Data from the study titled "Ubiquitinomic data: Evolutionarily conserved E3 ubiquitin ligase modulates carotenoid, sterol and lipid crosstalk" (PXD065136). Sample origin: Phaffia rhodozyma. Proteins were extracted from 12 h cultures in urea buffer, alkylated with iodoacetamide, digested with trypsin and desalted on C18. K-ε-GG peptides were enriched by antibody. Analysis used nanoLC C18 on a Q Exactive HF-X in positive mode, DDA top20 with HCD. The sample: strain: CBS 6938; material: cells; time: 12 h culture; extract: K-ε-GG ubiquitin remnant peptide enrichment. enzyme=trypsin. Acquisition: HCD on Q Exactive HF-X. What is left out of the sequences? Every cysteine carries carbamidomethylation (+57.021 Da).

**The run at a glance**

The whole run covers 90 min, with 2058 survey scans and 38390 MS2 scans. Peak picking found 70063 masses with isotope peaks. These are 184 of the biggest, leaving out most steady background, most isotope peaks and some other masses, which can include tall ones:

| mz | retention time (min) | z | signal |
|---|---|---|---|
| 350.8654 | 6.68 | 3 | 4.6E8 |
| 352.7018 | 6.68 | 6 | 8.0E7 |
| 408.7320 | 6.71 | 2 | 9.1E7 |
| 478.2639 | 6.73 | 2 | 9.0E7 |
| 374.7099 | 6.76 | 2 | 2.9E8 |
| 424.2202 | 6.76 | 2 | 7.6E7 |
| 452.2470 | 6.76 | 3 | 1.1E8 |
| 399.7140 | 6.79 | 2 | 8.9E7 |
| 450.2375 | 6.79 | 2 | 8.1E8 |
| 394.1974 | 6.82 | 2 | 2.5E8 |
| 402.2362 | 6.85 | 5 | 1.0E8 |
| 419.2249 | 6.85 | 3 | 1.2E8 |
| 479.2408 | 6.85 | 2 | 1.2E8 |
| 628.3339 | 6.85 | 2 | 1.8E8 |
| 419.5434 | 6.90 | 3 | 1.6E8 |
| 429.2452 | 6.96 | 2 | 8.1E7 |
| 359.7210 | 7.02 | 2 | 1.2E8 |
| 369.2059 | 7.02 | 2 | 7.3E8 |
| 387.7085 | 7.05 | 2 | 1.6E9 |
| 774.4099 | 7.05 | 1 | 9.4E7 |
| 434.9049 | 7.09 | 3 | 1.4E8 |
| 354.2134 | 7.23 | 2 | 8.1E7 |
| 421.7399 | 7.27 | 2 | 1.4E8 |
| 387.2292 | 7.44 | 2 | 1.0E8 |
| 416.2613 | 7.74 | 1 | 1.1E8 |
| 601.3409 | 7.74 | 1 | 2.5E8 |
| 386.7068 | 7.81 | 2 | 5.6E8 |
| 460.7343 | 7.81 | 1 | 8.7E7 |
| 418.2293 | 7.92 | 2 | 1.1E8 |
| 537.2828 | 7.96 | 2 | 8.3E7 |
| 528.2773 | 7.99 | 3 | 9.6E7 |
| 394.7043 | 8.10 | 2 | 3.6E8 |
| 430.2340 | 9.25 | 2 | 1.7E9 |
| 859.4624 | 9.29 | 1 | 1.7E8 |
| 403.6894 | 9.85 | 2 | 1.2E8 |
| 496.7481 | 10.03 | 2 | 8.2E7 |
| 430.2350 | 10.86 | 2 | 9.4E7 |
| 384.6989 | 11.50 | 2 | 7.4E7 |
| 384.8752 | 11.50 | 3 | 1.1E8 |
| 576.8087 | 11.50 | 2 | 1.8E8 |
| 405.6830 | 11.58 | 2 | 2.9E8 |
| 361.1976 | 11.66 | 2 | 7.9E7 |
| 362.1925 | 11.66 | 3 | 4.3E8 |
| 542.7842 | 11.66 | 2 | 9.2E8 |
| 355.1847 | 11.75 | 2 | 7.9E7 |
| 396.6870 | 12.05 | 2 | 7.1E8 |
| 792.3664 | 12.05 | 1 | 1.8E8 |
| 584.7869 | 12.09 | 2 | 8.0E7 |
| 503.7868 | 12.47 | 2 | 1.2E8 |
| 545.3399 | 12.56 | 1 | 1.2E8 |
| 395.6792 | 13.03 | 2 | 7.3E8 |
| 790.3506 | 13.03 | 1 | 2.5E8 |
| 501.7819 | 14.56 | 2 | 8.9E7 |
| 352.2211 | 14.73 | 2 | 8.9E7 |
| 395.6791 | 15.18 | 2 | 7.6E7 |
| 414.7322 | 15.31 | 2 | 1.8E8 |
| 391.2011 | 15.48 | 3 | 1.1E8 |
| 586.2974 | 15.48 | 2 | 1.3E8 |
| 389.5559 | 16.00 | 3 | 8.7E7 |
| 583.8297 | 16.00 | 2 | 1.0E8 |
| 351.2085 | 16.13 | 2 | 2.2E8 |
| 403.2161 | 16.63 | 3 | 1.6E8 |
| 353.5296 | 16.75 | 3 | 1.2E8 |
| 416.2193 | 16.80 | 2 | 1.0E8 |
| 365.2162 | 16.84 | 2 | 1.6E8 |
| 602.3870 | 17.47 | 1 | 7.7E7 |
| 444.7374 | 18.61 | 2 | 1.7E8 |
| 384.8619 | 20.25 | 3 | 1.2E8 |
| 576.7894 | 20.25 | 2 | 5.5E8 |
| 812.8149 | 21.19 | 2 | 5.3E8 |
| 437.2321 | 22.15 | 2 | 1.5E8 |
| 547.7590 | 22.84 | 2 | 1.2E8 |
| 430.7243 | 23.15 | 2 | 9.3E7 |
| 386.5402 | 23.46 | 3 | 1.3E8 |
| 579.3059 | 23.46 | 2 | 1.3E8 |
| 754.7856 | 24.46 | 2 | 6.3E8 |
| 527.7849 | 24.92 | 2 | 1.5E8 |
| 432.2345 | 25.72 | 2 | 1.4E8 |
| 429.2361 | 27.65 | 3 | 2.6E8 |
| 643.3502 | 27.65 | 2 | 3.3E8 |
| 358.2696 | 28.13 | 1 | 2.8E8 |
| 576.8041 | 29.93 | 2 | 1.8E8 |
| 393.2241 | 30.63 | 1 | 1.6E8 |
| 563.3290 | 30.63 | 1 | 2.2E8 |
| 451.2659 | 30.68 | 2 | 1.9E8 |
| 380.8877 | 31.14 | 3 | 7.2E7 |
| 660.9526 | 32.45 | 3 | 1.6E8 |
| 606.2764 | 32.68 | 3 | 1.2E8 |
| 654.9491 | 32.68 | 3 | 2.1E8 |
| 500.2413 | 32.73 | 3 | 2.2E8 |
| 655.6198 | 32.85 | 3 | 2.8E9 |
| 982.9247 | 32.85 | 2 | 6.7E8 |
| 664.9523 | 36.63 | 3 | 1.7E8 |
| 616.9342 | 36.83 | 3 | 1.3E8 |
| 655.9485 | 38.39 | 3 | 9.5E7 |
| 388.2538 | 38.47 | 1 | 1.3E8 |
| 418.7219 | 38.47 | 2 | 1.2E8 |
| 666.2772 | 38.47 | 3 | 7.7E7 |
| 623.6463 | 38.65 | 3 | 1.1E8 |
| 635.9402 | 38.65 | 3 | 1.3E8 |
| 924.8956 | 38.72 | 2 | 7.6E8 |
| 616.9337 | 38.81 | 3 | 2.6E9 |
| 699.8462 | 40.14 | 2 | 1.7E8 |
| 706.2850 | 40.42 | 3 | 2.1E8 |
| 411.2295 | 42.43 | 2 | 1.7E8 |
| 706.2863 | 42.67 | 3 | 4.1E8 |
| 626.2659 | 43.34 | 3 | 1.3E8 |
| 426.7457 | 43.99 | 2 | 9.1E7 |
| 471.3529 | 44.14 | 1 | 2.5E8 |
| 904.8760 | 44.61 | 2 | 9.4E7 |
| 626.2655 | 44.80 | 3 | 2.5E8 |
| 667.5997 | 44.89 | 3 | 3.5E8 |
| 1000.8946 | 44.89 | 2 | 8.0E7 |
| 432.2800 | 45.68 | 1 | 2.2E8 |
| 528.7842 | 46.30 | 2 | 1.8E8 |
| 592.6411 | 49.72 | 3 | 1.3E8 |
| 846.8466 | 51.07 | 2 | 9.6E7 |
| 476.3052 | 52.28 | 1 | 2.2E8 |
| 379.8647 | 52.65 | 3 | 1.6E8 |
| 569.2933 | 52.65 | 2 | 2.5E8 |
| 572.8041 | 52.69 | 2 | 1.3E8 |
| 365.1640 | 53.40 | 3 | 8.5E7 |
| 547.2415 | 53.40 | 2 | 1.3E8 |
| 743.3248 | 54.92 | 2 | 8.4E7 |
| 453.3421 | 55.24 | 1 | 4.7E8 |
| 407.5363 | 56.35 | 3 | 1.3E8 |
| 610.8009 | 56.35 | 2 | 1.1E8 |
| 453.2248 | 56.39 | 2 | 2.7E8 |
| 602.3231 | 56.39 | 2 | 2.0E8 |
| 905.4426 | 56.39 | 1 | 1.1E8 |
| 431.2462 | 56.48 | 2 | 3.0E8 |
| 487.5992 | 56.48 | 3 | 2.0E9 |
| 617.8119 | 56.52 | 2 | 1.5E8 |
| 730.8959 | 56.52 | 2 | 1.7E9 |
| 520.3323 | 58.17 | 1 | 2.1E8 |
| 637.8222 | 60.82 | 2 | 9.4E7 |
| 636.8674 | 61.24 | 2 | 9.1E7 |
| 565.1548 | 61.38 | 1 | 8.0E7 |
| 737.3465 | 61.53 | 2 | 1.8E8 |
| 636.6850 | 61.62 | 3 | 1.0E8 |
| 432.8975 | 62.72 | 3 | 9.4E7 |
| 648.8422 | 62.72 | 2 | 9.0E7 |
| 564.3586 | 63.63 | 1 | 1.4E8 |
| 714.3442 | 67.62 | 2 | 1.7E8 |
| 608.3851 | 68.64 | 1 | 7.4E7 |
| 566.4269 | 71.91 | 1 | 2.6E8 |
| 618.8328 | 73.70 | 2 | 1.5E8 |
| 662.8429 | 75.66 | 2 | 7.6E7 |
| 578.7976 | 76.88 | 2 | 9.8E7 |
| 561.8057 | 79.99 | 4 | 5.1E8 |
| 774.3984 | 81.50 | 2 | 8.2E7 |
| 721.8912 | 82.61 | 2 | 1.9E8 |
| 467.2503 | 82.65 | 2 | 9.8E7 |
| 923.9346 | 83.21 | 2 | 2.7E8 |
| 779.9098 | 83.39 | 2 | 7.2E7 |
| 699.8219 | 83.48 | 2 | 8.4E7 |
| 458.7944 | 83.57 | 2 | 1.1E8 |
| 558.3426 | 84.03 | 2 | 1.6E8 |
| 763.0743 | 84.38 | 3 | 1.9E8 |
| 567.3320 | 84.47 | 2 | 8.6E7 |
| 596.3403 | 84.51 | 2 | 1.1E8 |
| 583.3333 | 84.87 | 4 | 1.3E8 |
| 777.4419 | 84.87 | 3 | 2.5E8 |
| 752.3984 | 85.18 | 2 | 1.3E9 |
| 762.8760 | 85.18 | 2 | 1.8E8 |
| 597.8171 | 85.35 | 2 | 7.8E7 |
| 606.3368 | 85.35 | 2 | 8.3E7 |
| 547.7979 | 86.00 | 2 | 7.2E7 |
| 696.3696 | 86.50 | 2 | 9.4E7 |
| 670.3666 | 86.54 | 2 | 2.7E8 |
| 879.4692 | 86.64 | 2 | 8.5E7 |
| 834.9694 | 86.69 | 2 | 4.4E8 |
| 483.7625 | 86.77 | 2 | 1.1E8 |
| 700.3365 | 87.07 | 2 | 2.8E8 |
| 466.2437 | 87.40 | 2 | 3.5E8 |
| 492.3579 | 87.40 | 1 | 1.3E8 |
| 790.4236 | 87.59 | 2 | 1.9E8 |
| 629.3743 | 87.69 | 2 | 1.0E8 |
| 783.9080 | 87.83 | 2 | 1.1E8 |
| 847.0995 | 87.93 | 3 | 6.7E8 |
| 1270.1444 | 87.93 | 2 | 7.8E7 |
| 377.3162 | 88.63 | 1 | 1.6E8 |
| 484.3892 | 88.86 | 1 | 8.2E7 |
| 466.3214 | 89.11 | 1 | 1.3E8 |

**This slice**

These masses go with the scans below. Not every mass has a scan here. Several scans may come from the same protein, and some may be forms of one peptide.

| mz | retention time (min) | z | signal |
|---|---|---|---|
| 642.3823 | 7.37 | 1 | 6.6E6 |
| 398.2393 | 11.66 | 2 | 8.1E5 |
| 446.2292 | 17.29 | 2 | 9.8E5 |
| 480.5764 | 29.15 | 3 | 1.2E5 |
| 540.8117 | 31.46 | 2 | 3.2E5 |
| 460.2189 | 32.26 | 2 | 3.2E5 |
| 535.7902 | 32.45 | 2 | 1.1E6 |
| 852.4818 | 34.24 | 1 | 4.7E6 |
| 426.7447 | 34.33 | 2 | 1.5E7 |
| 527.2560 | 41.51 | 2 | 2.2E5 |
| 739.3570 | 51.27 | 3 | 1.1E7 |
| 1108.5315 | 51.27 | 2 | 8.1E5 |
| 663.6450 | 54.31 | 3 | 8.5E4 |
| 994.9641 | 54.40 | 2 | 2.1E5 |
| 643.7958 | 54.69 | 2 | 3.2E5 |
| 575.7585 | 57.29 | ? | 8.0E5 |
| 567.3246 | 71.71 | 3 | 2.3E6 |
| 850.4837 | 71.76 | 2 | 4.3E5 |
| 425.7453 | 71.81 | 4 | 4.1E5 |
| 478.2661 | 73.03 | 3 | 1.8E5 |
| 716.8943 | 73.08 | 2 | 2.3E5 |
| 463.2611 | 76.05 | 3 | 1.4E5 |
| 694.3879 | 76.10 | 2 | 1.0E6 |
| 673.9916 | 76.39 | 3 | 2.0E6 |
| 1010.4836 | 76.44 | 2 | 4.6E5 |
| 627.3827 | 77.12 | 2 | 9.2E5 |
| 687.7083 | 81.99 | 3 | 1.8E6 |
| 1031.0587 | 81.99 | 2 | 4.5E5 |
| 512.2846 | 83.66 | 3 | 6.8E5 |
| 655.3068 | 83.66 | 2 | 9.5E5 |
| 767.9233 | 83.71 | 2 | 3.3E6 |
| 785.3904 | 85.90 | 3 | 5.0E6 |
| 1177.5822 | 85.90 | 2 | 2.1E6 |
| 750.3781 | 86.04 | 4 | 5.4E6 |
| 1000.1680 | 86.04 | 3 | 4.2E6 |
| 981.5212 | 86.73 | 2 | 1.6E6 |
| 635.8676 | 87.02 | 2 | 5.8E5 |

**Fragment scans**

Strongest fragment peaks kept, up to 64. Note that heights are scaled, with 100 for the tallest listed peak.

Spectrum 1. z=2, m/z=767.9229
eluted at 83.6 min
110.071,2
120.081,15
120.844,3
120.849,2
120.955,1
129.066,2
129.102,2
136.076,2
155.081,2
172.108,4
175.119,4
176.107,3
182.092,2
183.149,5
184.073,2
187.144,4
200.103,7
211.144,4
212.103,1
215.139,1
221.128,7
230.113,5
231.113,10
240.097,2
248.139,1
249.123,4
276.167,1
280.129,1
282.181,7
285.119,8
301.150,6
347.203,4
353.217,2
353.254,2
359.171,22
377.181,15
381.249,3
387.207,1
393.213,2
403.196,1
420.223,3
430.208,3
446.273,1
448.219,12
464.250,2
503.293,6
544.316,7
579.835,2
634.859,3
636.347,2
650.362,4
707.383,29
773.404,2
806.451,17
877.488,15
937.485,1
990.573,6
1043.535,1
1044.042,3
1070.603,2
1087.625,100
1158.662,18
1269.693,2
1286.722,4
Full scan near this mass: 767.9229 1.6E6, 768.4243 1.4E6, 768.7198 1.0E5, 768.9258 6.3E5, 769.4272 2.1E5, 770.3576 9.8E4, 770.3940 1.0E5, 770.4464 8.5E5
Best candidate: FTQAPLAVGFGVATR, probability 0.99
Source protein: Tryptophan synthase (A0A0F7SQ36, Phaffia rhodozyma)
Peak labels: 120.081 imm(F); 172.108 QA-CO internal; 175.119 y1; 183.149 PL-CO internal; 200.103 QA internal; 211.144 PL internal; 212.103 TQ-H2O internal; 221.128 a2; 230.113 TQ internal; 231.113 b2-H2O; 249.123 b2; 276.167 y2; 282.181 APL internal; 301.150 TQA internal; 347.203 y3; 353.217 APLA internal; 359.171 b3-H2O; 377.181 b3; 381.249 PLAV internal; 420.223 a4; 430.208 b4-H2O; 446.273 y4; 448.219 b4; 503.293 y5; 544.316 y11²⁺; 579.835 y12²⁺; 634.859 y13-H2O²⁺; 650.362 y6; 707.383 y7; 806.451 y8; 877.488 y9; 990.573 y10; 1070.603 y11-NH3; 1087.625 y11; 1158.662 y12; 1269.693 y13-NH3; 1286.722 y13

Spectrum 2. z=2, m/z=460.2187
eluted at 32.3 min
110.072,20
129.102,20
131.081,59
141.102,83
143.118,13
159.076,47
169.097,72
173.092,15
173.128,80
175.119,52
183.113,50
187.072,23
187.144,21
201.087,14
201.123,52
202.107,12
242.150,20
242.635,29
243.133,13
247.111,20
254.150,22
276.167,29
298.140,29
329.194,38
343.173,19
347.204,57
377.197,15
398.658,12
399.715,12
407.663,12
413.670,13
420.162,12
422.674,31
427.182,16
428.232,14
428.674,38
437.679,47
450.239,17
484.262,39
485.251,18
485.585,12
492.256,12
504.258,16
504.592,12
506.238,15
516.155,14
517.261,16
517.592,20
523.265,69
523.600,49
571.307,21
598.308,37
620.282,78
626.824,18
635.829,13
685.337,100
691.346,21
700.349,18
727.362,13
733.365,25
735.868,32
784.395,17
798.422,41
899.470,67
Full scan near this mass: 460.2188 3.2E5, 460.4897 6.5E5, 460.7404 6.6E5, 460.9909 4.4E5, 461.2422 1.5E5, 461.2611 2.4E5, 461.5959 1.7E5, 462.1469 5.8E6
Best candidate: DAINEAMR, probability 0.90
Source protein: Tryptophan synthase (A0A0F7SQ36, Phaffia rhodozyma)
Peak labels: 159.076 a2; 175.119 y1; 187.072 b2; 377.197 y3; 506.238 y4; 620.282 y5; 733.365 y6

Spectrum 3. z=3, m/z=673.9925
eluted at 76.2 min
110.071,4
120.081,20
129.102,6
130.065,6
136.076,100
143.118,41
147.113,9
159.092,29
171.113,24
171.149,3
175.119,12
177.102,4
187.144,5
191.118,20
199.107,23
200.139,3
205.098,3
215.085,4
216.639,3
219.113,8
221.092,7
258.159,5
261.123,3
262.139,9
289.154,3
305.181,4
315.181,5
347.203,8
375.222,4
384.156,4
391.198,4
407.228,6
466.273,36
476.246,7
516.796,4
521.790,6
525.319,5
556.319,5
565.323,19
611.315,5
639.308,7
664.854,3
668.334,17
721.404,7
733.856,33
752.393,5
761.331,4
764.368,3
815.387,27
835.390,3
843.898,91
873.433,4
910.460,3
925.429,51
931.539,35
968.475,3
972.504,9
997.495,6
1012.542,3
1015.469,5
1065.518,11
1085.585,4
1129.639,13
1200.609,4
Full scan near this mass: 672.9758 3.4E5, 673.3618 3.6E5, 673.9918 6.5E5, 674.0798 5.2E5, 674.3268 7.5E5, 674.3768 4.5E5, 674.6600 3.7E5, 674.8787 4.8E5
Best candidate: GLYGYMNRPSELYEATR, probability 0.99
Source protein: Tryptophan synthase (A0A0F7SQ36, Phaffia rhodozyma)
Peak labels: 136.076 imm(Y); 143.118 a2; 171.113 b2; 175.119 y1; 221.092 YG internal; 258.159 y2-H2O; 347.203 y3; 384.156 YGY internal; 391.198 b4; 476.246 y4; 611.315 y10²⁺; 639.308 y5; 668.334 y11²⁺; 733.856 y12²⁺; 752.393 y6; 815.387 y13²⁺; 835.390 y14-NH3²⁺; 843.898 y14²⁺; 925.429 y15²⁺; 968.475 y8; 1065.518 y9
Another precursor seems to contribute: AFPTPIWKPYK/2 at m/z 674.38, with 147.113 y1; 219.113 b2; 407.228 y3; 721.404 y5; 931.539 y7; 1129.639 y9

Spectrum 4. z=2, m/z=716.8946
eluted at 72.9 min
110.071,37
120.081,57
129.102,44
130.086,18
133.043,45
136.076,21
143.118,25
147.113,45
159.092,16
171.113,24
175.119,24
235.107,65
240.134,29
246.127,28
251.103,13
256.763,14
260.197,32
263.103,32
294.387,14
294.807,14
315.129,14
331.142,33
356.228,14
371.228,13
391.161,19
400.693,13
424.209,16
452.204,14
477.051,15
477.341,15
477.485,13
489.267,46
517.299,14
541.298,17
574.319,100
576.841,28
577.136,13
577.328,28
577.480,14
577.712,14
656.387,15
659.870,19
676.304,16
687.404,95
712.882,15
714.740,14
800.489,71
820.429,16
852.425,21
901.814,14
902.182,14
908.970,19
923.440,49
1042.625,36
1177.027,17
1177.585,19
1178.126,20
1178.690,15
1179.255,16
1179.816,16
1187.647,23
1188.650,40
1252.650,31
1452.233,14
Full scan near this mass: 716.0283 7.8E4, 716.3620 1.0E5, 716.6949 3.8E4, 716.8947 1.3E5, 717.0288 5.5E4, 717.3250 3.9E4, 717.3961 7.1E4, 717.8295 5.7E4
Best candidate: DFQK(+114.04)IIGQEIK, probability 0.99
Source protein: Tryptophan synthase (A0A0F7SQ36, Phaffia rhodozyma)
Peak labels: 120.081 imm(F); 129.102 y1-H2O; 130.086 y1-NH3; 147.113 y1; 235.107 a2; 260.197 y2; 263.103 b2; 315.129 GQE internal; 371.228 y3-H2O; 391.161 b3; 517.299 y4; 574.319 y5; 576.841 y9-H2O²⁺; 577.328 y9-NH3²⁺; 687.404 y6; 800.489 y7; 1042.625 y8

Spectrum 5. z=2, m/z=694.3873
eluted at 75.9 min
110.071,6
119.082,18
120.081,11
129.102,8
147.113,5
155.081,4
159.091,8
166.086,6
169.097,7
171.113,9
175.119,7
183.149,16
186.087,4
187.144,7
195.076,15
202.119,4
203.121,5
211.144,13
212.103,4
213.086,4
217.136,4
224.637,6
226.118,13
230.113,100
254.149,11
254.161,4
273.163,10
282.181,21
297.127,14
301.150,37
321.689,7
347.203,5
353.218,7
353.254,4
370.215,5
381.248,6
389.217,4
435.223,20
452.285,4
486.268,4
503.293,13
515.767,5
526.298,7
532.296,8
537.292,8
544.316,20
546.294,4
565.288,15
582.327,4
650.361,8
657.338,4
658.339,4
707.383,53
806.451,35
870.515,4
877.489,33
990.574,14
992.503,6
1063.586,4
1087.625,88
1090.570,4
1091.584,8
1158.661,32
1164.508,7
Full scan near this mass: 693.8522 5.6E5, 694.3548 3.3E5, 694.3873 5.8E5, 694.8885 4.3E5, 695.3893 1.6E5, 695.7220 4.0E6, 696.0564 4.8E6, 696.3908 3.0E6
Against scan 1, this peptide measures about 147.07 Da lighter. Shared peaks include that scan's y6, y7, y8, y9, y10, y11, y11²⁺ and y12. Shifted by that mass: scan 1's b3 to 230.113 (b2 here), b4 to 301.150 (b3 here).
Best candidate: TQAPLAVGFGVATR, probability 0.99
Source protein: Tryptophan synthase (A0A0F7SQ36, Phaffia rhodozyma)
Peak labels: 120.081 imm(F); 169.097 AP internal; 171.113 AV internal; 175.119 y1; 183.149 PL-CO internal; 202.119 a2; 211.144 PL internal; 212.103 b2-H2O; 213.086 b2-NH3; 230.113 b2; 282.181 APL internal; 301.150 b3; 347.203 y3; 353.218 APLA internal; 381.248 PLAV internal; 486.268 y5-NH3; 503.293 y5; 544.316 y11²⁺; 582.327 b6; 650.361 y6; 707.383 y7; 806.451 y8; 877.489 y9; 990.574 y10; 1087.625 y11; 1158.661 y12

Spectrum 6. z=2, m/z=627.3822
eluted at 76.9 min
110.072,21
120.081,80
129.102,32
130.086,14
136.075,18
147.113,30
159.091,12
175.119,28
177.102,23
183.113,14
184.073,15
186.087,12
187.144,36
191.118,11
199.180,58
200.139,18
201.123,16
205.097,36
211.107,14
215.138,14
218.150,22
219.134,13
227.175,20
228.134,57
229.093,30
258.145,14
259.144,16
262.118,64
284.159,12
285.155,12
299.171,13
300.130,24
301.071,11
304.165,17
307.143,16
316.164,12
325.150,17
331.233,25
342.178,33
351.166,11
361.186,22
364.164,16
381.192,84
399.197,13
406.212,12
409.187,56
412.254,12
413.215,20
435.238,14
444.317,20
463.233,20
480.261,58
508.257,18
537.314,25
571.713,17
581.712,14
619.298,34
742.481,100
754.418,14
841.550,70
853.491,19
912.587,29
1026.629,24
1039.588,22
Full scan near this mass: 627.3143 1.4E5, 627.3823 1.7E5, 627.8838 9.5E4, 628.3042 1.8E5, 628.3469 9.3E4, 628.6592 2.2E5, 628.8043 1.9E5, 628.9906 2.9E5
Best candidate: INNAVGQILLAK, probability 0.99
Source protein: Tryptophan synthase (A0A0F7SQ36, Phaffia rhodozyma)
Peak labels: 129.102 y1-H2O; 130.086 y1-NH3; 147.113 y1; 200.139 a2; 201.123 y2-NH3; 211.107 b2-NH3; 218.150 y2; 228.134 b2; 285.155 NAV internal; 299.171 GQI internal; 300.130 NNA internal; 325.150 b3-NH3; 331.233 y3; 342.178 b3; 399.197 NNAV internal; 412.254 GQIL internal; 413.215 b4; 444.317 y4; 742.481 y7; 841.550 y8; 912.587 y9; 1026.629 y10

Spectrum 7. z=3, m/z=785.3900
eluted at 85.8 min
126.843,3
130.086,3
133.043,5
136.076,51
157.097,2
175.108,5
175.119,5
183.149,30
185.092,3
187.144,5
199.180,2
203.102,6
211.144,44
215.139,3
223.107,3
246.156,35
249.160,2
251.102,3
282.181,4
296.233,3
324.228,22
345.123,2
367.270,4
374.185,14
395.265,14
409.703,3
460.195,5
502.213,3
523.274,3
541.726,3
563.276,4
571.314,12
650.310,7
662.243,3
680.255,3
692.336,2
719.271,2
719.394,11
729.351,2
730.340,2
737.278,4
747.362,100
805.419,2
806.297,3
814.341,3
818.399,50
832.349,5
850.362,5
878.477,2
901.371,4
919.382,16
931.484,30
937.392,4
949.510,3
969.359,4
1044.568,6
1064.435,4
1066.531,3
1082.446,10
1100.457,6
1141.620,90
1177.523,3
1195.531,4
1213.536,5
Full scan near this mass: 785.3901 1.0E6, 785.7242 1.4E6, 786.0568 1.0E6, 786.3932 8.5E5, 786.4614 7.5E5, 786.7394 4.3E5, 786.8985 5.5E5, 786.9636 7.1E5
Best candidate: TTCTSEGLSYIPLIAPSTTDAR, probability 0.99
Source protein: Tryptophan synthase (A0A0F7SQ36, Phaffia rhodozyma)
Peak labels: 133.043 imm(C(cam)); 136.076 imm(Y); 175.108 a2; 175.119 y1; 183.149 IP-CO internal; 185.092 b2-H2O; 203.102 b2; 211.144 IP internal; 223.107 y4-NH3²⁺; 246.156 y2; 251.102 SY internal; 282.181 IAP internal; 324.228 IPL internal; 345.123 b3-H2O; 374.185 y7²⁺; 395.265 PLIA internal; 409.703 y8²⁺; 502.213 PSTTD internal; 563.276 y5; 571.314 y11²⁺; 650.310 y6; 662.243 b6-H2O; 680.255 b6; 719.271 b7-H2O; 729.351 y7-H2O; 730.340 y7-NH3; 737.278 b7; 747.362 y7; 818.399 y8; 832.349 b8-H2O; 850.362 b8; 919.382 b9-H2O; 931.484 y9; 937.392 b9; 1044.568 y10; 1082.446 b10-H2O; 1100.457 b10; 1141.620 y11; 1195.531 b11-H2O; 1213.536 b11

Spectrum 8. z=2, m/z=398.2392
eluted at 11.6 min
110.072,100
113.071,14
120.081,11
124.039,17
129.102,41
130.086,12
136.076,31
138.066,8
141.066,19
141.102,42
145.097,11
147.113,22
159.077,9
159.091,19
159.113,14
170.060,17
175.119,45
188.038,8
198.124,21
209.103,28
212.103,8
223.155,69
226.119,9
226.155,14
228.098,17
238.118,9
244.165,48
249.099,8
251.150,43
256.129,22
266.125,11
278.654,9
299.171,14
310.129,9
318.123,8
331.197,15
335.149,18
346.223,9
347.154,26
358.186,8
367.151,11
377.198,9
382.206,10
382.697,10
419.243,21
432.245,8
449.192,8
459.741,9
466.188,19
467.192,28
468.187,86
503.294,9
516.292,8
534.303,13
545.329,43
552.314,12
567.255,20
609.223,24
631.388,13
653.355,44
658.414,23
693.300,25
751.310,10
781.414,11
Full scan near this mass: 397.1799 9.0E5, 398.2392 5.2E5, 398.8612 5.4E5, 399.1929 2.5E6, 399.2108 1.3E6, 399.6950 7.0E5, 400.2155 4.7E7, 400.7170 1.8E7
Best candidate: HILTSPK, probability 0.99
Source protein: Chromodomain-helicase dna-binding protein (A0A0F7SMJ3, Phaffia rhodozyma)
Peak labels: 110.072 imm(H); 129.102 y1-H2O; 130.086 y1-NH3; 147.113 y1; 223.155 a2; 226.155 y2-H2O; 244.165 y2; 251.150 b2; 331.197 y3; 346.223 b3-H2O; 432.245 y4; 534.303 b5-H2O; 545.329 y5; 552.314 b5; 658.414 y6

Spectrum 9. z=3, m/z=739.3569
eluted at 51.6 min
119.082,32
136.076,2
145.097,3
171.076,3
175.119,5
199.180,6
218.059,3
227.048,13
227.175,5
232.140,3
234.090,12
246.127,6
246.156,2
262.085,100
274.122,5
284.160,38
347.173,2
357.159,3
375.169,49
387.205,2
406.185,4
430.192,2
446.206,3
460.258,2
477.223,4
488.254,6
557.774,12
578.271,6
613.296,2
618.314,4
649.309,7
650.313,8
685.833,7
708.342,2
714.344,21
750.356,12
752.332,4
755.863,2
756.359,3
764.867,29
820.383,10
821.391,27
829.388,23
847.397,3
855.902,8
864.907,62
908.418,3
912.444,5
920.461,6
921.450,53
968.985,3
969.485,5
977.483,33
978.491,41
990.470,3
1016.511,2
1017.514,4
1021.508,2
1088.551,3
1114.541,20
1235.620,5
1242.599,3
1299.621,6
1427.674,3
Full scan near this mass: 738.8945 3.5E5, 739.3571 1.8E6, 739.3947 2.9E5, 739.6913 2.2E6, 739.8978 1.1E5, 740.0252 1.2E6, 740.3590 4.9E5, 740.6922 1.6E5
Best candidate: TCIIAETGAGQHGVATATACAR, probability 0.99
Source protein: Tryptophan synthase (A0A0F7SQ36, Phaffia rhodozyma)
Peak labels: 175.119 y1; 199.180 II-CO internal; 227.175 II internal; 234.090 a2; 246.127 CI-CO internal; 246.156 y2; 262.085 b2; 274.122 CI internal; 347.173 a3; 357.159 b3-H2O; 375.169 b3; 387.205 CII internal; 406.185 y3; 460.258 a4; 477.223 y4; 488.254 b4; 557.774 y11²⁺; 578.271 y5; 613.296 y12-NH3²⁺; 649.309 y6; 650.313 y13²⁺; 685.833 y14²⁺; 714.344 y15²⁺; 750.356 y7; 755.863 y16-H2O²⁺; 756.359 y16-NH3²⁺; 764.867 y16²⁺; 820.383 y17-H2O²⁺; 821.391 y8; 829.388 y17²⁺; 855.902 y18-H2O²⁺; 864.907 y18²⁺; 912.444 y19-H2O²⁺; 920.461 y9; 921.450 y19²⁺; 968.985 y20-H2O²⁺; 969.485 y20-NH3²⁺; 977.483 y10; 1114.541 y11; 1242.599 y12; 1299.621 y13; 1427.674 y15

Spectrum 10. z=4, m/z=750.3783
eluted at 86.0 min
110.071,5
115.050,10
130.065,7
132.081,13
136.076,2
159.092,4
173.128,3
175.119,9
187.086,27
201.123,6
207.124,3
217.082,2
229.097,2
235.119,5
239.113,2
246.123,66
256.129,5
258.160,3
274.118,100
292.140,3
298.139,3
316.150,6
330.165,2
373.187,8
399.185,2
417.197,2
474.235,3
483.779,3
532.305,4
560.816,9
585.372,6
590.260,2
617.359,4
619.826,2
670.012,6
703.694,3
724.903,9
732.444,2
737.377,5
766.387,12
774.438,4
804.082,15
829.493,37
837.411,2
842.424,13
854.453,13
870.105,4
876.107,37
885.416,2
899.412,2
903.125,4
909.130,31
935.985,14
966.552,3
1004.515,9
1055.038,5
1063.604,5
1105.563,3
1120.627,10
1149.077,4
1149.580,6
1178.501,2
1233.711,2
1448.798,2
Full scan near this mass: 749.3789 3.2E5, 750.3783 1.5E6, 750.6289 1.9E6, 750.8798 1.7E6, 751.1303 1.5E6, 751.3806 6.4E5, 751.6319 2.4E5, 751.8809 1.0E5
Best candidate: SWVTDLSTTHYCVGSAIGPHPFPTIVR, probability 0.99
Source protein: Tryptophan synthase (A0A0F7SQ36, Phaffia rhodozyma)
Peak labels: 110.071 imm(H); 136.076 imm(Y); 159.092 imm(W); 173.128 VT-CO internal; 175.119 y1; 201.123 VT internal; 207.124 PH-CO internal; 217.082 TD internal; 235.119 PH internal; 239.113 TH internal; 246.123 a2; 274.118 b2; 292.140 GPH internal; 298.139 VTD-H2O internal; 316.150 VTD internal; 330.165 TDL internal; 373.187 b3; 417.197 TDLS internal; 474.235 b4; 483.779 y8²⁺; 532.305 y9²⁺; 560.816 y10²⁺; 585.372 y5; 617.359 y11²⁺; 670.012 y18³⁺; 703.694 y19³⁺; 724.903 y14²⁺; 732.444 y6; 737.377 y20³⁺; 766.387 y21³⁺; 774.438 y15²⁺; 804.082 y22³⁺; 829.493 y7; 842.424 y23³⁺; 854.453 y16²⁺; 876.107 y24³⁺; 909.130 y25³⁺; 935.985 y17²⁺; 966.552 y8; 1004.515 y18²⁺; 1055.038 y19²⁺; 1063.604 y9; 1105.563 y20²⁺; 1120.627 y10; 1149.077 y21²⁺; 1149.580 y21²⁺+i; 1233.711 y11; 1448.798 y14

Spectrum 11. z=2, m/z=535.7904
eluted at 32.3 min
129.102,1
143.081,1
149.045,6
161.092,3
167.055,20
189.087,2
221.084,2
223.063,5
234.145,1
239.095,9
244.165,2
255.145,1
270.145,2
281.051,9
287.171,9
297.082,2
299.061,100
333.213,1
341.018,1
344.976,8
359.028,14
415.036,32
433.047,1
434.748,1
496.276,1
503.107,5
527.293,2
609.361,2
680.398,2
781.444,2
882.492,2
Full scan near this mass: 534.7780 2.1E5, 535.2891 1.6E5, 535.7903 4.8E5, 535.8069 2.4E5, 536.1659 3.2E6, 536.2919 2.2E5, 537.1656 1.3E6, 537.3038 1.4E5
Best candidate: TSTTALYVSK, probability 0.90
Source protein: Chromodomain-helicase dna-binding protein (A0A0F7SMJ3, Phaffia rhodozyma)
Peak labels: 129.102 y1-H2O; 161.092 a2; 189.087 b2; 234.145 y2; 333.213 y3; 496.276 y4; 609.361 y5; 680.398 y6; 781.444 y7; 882.492 y8

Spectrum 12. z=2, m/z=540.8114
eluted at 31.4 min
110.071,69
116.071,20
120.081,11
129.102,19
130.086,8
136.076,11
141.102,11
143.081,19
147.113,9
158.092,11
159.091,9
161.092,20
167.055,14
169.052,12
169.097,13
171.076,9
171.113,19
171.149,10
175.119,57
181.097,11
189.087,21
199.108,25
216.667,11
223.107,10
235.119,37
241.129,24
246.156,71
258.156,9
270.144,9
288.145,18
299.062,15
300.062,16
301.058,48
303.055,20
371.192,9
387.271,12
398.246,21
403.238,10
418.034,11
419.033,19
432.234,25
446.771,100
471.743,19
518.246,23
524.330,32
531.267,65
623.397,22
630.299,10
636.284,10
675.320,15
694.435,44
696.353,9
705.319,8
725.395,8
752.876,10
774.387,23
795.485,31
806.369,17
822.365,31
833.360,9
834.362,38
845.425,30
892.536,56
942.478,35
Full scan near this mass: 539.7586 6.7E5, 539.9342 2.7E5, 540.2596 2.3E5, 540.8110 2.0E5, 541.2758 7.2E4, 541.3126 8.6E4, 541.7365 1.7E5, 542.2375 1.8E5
Best candidate: STPTAVHLVR, probability 0.99
Source protein: Chromodomain-helicase dna-binding protein (A0A0F7SMJ3, Phaffia rhodozyma)
Peak labels: 110.071 imm(H); 158.092 y1-NH3; 161.092 a2; 171.076 b2-H2O; 175.119 y1; 189.087 b2; 270.144 PTA internal; 371.192 TPTA internal; 387.271 y3; 398.246 y7²⁺; 446.771 y8²⁺; 524.330 y4; 623.397 y5; 694.435 y6; 795.485 y7; 892.536 y8

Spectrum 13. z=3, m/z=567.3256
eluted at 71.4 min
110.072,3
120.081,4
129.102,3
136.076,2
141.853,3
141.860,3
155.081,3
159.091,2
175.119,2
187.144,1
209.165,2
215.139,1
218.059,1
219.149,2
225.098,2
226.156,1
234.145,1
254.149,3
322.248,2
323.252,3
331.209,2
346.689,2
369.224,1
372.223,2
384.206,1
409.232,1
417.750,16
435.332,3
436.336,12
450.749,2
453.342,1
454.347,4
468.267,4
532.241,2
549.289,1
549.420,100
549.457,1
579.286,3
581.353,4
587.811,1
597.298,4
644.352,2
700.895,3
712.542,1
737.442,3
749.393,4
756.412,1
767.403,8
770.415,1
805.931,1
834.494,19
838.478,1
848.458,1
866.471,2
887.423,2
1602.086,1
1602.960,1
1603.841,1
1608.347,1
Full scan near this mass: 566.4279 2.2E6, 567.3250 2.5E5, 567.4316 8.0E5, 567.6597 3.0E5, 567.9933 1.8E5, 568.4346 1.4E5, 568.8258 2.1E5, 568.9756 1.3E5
Best candidate: HSATLSLGVPGVLHGVR, probability 0.99
Source protein: Tryptophan synthase (A0A0F7SQ36, Phaffia rhodozyma)
Peak labels: 110.072 imm(H); 175.119 y1; 225.098 b2; 254.149 GVP internal; 331.209 y3; 346.689 b7-H2O²⁺; 369.224 y7²⁺; 384.206 b8²⁺; 417.750 y8²⁺; 468.267 y4; 579.286 b6-H2O; 581.353 y5; 597.298 b6; 737.442 y7; 749.393 b8-H2O; 767.403 b8; 834.494 y8; 838.478 a9; 848.458 b9-H2O; 866.471 b9

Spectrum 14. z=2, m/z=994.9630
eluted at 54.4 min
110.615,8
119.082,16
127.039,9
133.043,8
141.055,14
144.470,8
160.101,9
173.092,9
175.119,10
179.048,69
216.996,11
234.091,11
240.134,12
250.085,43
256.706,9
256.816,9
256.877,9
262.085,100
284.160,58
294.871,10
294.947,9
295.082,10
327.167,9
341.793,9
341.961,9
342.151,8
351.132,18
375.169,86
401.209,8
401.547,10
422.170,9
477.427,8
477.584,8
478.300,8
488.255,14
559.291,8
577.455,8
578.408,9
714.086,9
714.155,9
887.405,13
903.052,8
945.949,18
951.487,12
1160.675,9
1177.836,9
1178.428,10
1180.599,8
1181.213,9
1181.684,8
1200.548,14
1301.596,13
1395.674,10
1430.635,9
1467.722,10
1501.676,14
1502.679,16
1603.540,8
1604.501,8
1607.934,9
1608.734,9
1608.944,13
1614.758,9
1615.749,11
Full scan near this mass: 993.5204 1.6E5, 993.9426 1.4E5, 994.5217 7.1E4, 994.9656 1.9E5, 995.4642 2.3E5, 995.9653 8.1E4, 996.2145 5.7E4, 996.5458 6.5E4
Against scan 9, this peptide measures about 227.14 Da lighter. Shared peaks include scan 9's b2, b3 and b4. Shifted by that mass: scan 9's y3 to 179.048 (y1 here), y4 to 250.085 (y2 here), y5 to 351.132 (y3 here), y6 to 422.170 (y4 here), y11 to 887.405 (y9 here).
Best candidate: TCIIAETGAGQHGVATATAC, probability 0.99
Source protein: Tryptophan synthase (A0A0F7SQ36, Phaffia rhodozyma)
Peak labels: 133.043 imm(C(cam)); 173.092 AT internal; 179.048 y1; 234.091 a2; 250.085 y2; 262.085 b2; 351.132 y3; 375.169 b3; 422.170 y4; 488.255 b4; 559.291 b5; 887.405 y9; 1200.548 y13; 1301.596 y14; 1395.674 b14; 1430.635 y15; 1501.676 y16; 1502.679 y16+i; 1614.758 y17; 1615.749 y17+i

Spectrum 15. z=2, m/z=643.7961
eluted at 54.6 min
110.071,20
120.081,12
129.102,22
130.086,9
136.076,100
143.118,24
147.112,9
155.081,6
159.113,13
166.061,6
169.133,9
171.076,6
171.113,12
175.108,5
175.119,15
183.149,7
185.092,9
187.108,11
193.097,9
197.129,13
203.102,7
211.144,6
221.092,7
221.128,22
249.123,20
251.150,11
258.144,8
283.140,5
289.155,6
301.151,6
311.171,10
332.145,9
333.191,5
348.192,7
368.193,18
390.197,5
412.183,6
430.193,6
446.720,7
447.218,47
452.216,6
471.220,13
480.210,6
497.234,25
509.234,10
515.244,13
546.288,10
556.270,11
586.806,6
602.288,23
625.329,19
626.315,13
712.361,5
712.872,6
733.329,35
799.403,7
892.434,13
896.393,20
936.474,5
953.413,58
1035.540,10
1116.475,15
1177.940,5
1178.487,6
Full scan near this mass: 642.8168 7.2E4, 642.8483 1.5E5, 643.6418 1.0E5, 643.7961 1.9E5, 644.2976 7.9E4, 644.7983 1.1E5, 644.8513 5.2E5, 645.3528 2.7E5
Best candidate: GLYGYMNRPSE, probability 0.99
Source protein: Tryptophan synthase (A0A0F7SQ36, Phaffia rhodozyma)
Peak labels: 136.076 imm(Y); 143.118 a2; 171.113 b2; 332.145 y3; 471.220 y4-NH3; 602.288 y5; 733.329 y6; 896.393 y7; 953.413 y8; 1116.475 y9

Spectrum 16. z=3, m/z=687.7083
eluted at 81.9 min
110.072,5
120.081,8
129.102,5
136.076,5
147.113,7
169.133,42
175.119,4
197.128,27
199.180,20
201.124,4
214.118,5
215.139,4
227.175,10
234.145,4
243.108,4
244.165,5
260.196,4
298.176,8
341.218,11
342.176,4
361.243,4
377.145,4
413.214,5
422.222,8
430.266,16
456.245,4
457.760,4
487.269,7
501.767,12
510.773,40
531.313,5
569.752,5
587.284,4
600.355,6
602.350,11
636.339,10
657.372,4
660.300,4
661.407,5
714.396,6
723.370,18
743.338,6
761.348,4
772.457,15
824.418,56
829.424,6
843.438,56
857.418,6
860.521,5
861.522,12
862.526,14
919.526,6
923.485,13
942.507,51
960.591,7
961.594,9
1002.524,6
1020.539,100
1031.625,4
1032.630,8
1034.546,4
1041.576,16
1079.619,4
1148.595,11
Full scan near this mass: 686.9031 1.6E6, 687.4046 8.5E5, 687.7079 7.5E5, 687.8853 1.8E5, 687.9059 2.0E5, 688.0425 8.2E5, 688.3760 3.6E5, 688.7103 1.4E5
Best candidate: IK(+114.04)MLGGEVVPVTSGSMTLK, probability 0.99
Source protein: Tryptophan synthase (A0A0F7SQ36, Phaffia rhodozyma)
Peak labels: 129.102 y1-H2O; 147.113 y1; 169.133 VP-CO internal; 197.128 VP internal; 201.124 VT internal; 215.139 TL internal; 260.196 y2; 298.176 PVT internal; 361.243 y3; 377.145 GSMT internal; 413.214 b7-H2O²⁺; 422.222 b7²⁺; 487.269 b3; 501.767 y10-H2O²⁺; 510.773 y10²⁺; 600.355 b4; 636.339 y6; 657.372 b5; 714.396 b6; 723.370 y7; 824.418 y8; 843.438 b7; 923.485 y9; 942.507 b8; 1002.524 y10-H2O; 1020.539 y10; 1041.576 b9

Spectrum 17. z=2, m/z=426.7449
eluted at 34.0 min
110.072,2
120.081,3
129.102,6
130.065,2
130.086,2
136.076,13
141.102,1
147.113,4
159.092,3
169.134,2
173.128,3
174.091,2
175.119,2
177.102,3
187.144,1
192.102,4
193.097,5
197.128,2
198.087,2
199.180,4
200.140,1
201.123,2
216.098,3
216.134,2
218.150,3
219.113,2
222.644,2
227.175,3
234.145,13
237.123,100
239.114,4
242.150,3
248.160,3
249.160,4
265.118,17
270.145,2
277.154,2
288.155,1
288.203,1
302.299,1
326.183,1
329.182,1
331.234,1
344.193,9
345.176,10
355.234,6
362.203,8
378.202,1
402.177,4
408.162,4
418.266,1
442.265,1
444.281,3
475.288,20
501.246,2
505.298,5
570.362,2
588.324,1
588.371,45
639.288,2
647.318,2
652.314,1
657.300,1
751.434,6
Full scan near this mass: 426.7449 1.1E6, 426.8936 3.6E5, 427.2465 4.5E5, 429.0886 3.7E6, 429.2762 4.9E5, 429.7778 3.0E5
Best candidate: TYLLQSK, probability 0.99
Source protein: Tryptophan synthase (A0A0F7SQ36, Phaffia rhodozyma)
Peak labels: 129.102 y1-H2O; 130.086 y1-NH3; 136.076 imm(Y); 147.113 y1; 198.087 QS-H2O internal; 199.180 LL-CO internal; 216.098 QS internal; 216.134 y2-H2O; 227.175 LL internal; 234.145 y2; 237.123 a2; 242.150 LQ internal; 249.160 YL-CO internal; 265.118 b2; 277.154 YL internal; 329.182 LQS internal; 344.193 y3-H2O; 345.176 y3-NH3; 355.234 LLQ internal; 362.203 y3; 378.202 b3; 442.265 LLQS internal; 475.288 y4; 570.362 y5-H2O; 588.371 y5; 751.434 y6

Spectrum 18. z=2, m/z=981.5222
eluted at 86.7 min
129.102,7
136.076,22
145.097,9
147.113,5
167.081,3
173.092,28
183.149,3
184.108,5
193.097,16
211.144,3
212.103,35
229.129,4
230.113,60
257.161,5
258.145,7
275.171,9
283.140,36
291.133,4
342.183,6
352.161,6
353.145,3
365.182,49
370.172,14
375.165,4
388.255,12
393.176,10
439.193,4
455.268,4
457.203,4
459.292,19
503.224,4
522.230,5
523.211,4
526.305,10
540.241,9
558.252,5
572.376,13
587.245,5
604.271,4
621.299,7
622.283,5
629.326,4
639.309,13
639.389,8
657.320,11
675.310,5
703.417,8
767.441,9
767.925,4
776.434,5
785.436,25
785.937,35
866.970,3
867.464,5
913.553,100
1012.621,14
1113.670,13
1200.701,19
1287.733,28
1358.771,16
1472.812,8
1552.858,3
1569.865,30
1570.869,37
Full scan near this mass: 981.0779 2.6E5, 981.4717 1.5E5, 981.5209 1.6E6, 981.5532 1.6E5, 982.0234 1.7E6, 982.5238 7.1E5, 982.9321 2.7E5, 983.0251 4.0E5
Best candidate: TAGYPNASSTVPLMLALQK, probability 0.99
Source protein: Tryptophan synthase (A0A0F7SQ36, Phaffia rhodozyma)
Peak labels: 129.102 y1-H2O; 136.076 imm(Y); 145.097 a2; 147.113 y1; 173.092 b2; 183.149 PL-CO internal; 211.144 PL internal; 212.103 b3-H2O; 230.113 b3; 257.161 y2-H2O; 258.145 y2-NH3; 275.171 y2; 283.140 PNA internal; 342.183 PLM internal; 365.182 a4; 370.172 PNAS internal; 375.165 b4-H2O; 388.255 y3; 393.176 b4; 455.268 PLML internal; 457.203 PNASS internal; 459.292 y4; 526.305 PLMLA internal; 558.252 PNASST internal; 572.376 y5; 587.245 b6-NH3; 604.271 b6; 639.389 PLMLAL internal; 675.310 b7; 703.417 y6; 776.434 y15-H2O²⁺; 785.436 y15²⁺; 785.937 y15²⁺+i; 866.970 y16²⁺; 867.464 y16²⁺+i; 913.553 y8; 1012.621 y9; 1113.670 y10; 1200.701 y11; 1287.733 y12; 1358.771 y13; 1472.812 y14; 1569.865 y15; 1570.869 y15+i

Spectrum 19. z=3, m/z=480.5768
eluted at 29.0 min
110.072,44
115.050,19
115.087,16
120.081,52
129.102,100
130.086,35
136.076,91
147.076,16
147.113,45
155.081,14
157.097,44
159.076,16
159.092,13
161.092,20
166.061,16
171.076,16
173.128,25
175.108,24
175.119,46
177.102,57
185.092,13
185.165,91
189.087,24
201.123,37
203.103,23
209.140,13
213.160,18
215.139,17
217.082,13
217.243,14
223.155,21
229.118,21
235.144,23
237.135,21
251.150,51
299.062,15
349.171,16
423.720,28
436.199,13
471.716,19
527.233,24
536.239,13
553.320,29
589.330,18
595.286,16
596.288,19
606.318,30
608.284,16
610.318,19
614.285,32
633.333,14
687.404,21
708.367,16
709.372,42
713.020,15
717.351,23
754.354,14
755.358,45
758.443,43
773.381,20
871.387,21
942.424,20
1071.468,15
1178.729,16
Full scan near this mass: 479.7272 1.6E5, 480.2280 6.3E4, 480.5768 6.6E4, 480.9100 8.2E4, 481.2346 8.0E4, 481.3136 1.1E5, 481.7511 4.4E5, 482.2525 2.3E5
Best candidate: LVGVEAGGHGVDSDK, probability 0.90
Source protein: Tryptophan synthase (A0A0F7SQ36, Phaffia rhodozyma)
Peak labels: 110.072 imm(H); 129.102 y1-H2O; 130.086 y1-NH3; 147.113 y1; 185.165 a2; 213.160 b2; 349.171 y3; 436.199 y9²⁺; 471.716 y10²⁺; 527.233 y11-H2O²⁺; 536.239 y11²⁺; 614.285 y13²⁺; 871.387 y9; 942.424 y10; 1071.468 y11

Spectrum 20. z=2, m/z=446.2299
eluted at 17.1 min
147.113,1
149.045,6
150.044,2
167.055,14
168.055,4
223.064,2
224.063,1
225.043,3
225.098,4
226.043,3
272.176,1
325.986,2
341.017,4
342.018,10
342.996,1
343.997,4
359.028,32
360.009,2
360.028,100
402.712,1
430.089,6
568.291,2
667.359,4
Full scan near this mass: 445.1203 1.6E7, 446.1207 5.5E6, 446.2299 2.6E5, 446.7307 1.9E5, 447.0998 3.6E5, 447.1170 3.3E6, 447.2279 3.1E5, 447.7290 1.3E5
Best candidate: SHVMVYR, probability 0.90
Source protein: Chromodomain-helicase dna-binding protein (A0A0F7SMJ3, Phaffia rhodozyma)
Peak labels: 225.098 b2; 402.712 y6²⁺; 568.291 y4; 667.359 y5

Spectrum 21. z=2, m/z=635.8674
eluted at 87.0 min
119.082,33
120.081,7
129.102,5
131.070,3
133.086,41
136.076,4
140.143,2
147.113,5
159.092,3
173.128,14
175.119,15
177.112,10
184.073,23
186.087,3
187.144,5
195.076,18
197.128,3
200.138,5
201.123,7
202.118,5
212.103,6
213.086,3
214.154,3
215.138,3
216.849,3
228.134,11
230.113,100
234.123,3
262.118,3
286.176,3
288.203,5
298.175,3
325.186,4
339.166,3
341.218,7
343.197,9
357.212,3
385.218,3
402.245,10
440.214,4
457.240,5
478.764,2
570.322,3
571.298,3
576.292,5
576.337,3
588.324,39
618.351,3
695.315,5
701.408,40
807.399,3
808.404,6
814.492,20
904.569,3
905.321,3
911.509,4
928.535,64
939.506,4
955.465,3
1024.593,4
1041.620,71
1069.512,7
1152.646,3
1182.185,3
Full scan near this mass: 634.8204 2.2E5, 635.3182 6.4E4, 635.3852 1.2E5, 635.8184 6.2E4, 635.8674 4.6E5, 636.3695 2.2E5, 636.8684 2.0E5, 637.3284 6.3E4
Best candidate: TQINLLWNLR, probability 0.99
Source protein: O-acetyltransferase (A0A0F7SU93, Phaffia rhodozyma)
Peak labels: 159.092 imm(W); 175.119 y1; 200.138 IN-CO internal; 202.118 a2; 212.103 b2-H2O; 213.086 b2-NH3; 228.134 IN internal; 230.113 b2; 288.203 y2; 325.186 b3-H2O; 341.218 INL internal; 343.197 b3; 385.218 y3-NH3; 402.245 y3; 440.214 b4-NH3; 457.240 b4; 570.322 b5; 571.298 y4-NH3; 588.324 y4; 701.408 y5; 814.492 y6; 911.509 y7-NH3; 928.535 y7; 1024.593 y8-NH3; 1041.620 y8; 1152.646 y9-NH3

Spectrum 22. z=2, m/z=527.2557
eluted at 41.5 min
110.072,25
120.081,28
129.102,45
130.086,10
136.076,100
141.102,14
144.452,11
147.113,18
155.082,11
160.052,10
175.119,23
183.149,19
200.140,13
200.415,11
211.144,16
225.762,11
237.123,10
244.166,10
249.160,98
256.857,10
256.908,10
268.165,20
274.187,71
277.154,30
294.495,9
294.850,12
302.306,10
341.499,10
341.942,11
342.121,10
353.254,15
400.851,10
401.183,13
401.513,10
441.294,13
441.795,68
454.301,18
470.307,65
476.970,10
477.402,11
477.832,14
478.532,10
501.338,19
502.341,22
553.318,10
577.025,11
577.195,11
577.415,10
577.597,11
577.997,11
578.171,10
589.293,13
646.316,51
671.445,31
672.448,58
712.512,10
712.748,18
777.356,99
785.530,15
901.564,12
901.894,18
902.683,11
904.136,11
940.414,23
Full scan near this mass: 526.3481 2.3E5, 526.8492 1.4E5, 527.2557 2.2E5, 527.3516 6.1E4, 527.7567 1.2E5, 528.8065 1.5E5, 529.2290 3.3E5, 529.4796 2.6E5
Best candidate: IYMGAEDVR, probability 0.99
Source protein: Tryptophan synthase (A0A0F7SQ36, Phaffia rhodozyma)
Peak labels: 136.076 imm(Y); 175.119 y1; 249.160 a2; 274.187 y2; 277.154 b2; 589.293 y5; 646.316 y6; 777.356 y7; 940.414 y8

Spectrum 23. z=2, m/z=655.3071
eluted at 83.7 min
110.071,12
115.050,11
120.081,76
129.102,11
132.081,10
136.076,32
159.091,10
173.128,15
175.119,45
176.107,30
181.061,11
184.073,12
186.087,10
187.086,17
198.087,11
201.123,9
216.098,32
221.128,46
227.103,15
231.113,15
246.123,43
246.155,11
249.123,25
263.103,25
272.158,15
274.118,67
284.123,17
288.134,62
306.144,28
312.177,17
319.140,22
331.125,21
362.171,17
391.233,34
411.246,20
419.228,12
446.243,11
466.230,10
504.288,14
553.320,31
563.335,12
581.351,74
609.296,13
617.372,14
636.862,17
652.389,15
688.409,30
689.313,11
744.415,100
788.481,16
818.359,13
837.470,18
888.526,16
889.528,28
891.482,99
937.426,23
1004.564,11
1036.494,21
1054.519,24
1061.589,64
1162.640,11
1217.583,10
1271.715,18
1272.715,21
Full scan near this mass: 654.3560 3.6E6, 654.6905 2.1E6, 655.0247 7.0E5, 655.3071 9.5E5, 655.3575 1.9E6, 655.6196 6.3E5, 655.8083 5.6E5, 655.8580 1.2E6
Best candidate: SWVTDLSTTHY, probability 0.50
Source protein: Tryptophan synthase (A0A0F7SQ36, Phaffia rhodozyma), if the peptide is right
Peak labels: 110.071 imm(H); 136.076 imm(Y); 159.091 imm(W); 246.123 a2; 274.118 b2; 319.140 y2; 818.359 y7-H2O; 937.426 y8; 1036.494 y9

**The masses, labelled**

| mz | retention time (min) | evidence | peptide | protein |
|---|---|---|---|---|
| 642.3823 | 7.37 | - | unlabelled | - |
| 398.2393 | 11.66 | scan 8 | HILTSPK | Chromodomain-helicase dna-binding protein (A0A0F7SMJ3) |
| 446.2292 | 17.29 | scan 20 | SHVMVYR | Chromodomain-helicase dna-binding protein (A0A0F7SMJ3) |
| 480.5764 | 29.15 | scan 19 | LVGVEAGGHGVDSDK | Tryptophan synthase (A0A0F7SQ36) |
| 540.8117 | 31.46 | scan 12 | STPTAVHLVR | Chromodomain-helicase dna-binding protein (A0A0F7SMJ3) |
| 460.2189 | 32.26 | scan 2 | DAINEAMR | Tryptophan synthase (A0A0F7SQ36) |
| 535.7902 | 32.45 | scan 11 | TSTTALYVSK | Chromodomain-helicase dna-binding protein (A0A0F7SMJ3) |
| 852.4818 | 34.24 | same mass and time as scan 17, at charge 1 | TYLLQSK | Tryptophan synthase (A0A0F7SQ36) |
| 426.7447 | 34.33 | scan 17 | TYLLQSK | Tryptophan synthase (A0A0F7SQ36) |
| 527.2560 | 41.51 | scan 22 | IYMGAEDVR | Tryptophan synthase (A0A0F7SQ36) |
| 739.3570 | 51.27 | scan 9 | TCIIAETGAGQHGVATATACAR | Tryptophan synthase (A0A0F7SQ36) |
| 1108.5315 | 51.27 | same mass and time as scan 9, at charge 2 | TCIIAETGAGQHGVATATACAR | Tryptophan synthase (A0A0F7SQ36) |
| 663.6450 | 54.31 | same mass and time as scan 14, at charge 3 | TCIIAETGAGQHGVATATAC | Tryptophan synthase (A0A0F7SQ36) |
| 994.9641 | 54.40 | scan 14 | TCIIAETGAGQHGVATATAC | Tryptophan synthase (A0A0F7SQ36) |
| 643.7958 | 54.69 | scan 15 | GLYGYMNRPSE | Tryptophan synthase (A0A0F7SQ36) |
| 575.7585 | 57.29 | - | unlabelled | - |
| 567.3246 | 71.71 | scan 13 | HSATLSLGVPGVLHGVR | Tryptophan synthase (A0A0F7SQ36) |
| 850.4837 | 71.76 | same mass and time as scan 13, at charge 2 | HSATLSLGVPGVLHGVR | Tryptophan synthase (A0A0F7SQ36) |
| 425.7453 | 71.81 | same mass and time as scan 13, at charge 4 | HSATLSLGVPGVLHGVR | Tryptophan synthase (A0A0F7SQ36) |
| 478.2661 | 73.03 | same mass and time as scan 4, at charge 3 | DFQK(+114.04)IIGQEIK | Tryptophan synthase (A0A0F7SQ36) |
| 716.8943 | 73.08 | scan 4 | DFQK(+114.04)IIGQEIK | Tryptophan synthase (A0A0F7SQ36) |
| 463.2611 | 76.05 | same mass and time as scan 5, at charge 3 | TQAPLAVGFGVATR | Tryptophan synthase (A0A0F7SQ36) |
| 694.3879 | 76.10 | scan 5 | TQAPLAVGFGVATR | Tryptophan synthase (A0A0F7SQ36) |
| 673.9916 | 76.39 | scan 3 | GLYGYMNRPSELYEATR | Tryptophan synthase (A0A0F7SQ36) |
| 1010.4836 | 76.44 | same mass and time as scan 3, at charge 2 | GLYGYMNRPSELYEATR | Tryptophan synthase (A0A0F7SQ36) |
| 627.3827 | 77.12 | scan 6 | INNAVGQILLAK | Tryptophan synthase (A0A0F7SQ36) |
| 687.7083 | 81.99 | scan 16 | IK(+114.04)MLGGEVVPVTSGSMTLK | Tryptophan synthase (A0A0F7SQ36) |
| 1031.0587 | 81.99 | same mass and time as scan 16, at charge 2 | IK(+114.04)MLGGEVVPVTSGSMTLK | Tryptophan synthase (A0A0F7SQ36) |
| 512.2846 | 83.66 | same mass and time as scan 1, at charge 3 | FTQAPLAVGFGVATR | Tryptophan synthase (A0A0F7SQ36) |
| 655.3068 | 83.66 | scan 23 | SWVTDLSTTHY (only a guess) | Tryptophan synthase (A0A0F7SQ36), if the peptide is right |
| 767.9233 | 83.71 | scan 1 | FTQAPLAVGFGVATR | Tryptophan synthase (A0A0F7SQ36) |
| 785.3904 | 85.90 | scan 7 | TTCTSEGLSYIPLIAPSTTDAR | Tryptophan synthase (A0A0F7SQ36) |
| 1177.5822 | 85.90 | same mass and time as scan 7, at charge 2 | TTCTSEGLSYIPLIAPSTTDAR | Tryptophan synthase (A0A0F7SQ36) |
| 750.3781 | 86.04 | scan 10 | SWVTDLSTTHYCVGSAIGPHPFPTIVR | Tryptophan synthase (A0A0F7SQ36) |
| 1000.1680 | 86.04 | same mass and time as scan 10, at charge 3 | SWVTDLSTTHYCVGSAIGPHPFPTIVR | Tryptophan synthase (A0A0F7SQ36) |
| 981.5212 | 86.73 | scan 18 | TAGYPNASSTVPLMLALQK | Tryptophan synthase (A0A0F7SQ36) |
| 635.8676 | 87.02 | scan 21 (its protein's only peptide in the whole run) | TQINLLWNLR | O-acetyltransferase (A0A0F7SU93) (rests on one peptide) |

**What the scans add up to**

- Scans 1, 2, 3, 4, 5, 6, 7, 9, 10, 13, 14, 15, 16, 17, 18, 19 and 22: 17 peptides of Tryptophan synthase (A0A0F7SQ36, Phaffia rhodozyma). These scans cover residues 25-43, 109-130, 173-187, 317-333, 358-369, 374-395, 402-410, 419-483 and 522-560 of its 671 residues. Scan 23 may belong here too.
- Scans 8, 11, 12 and 20: 4 peptides of Chromodomain-helicase dna-binding protein (A0A0F7SMJ3, Phaffia rhodozyma). These scans cover residues 227-236, 380-386, 926-932 and 1328-1337 of its 1550 residues.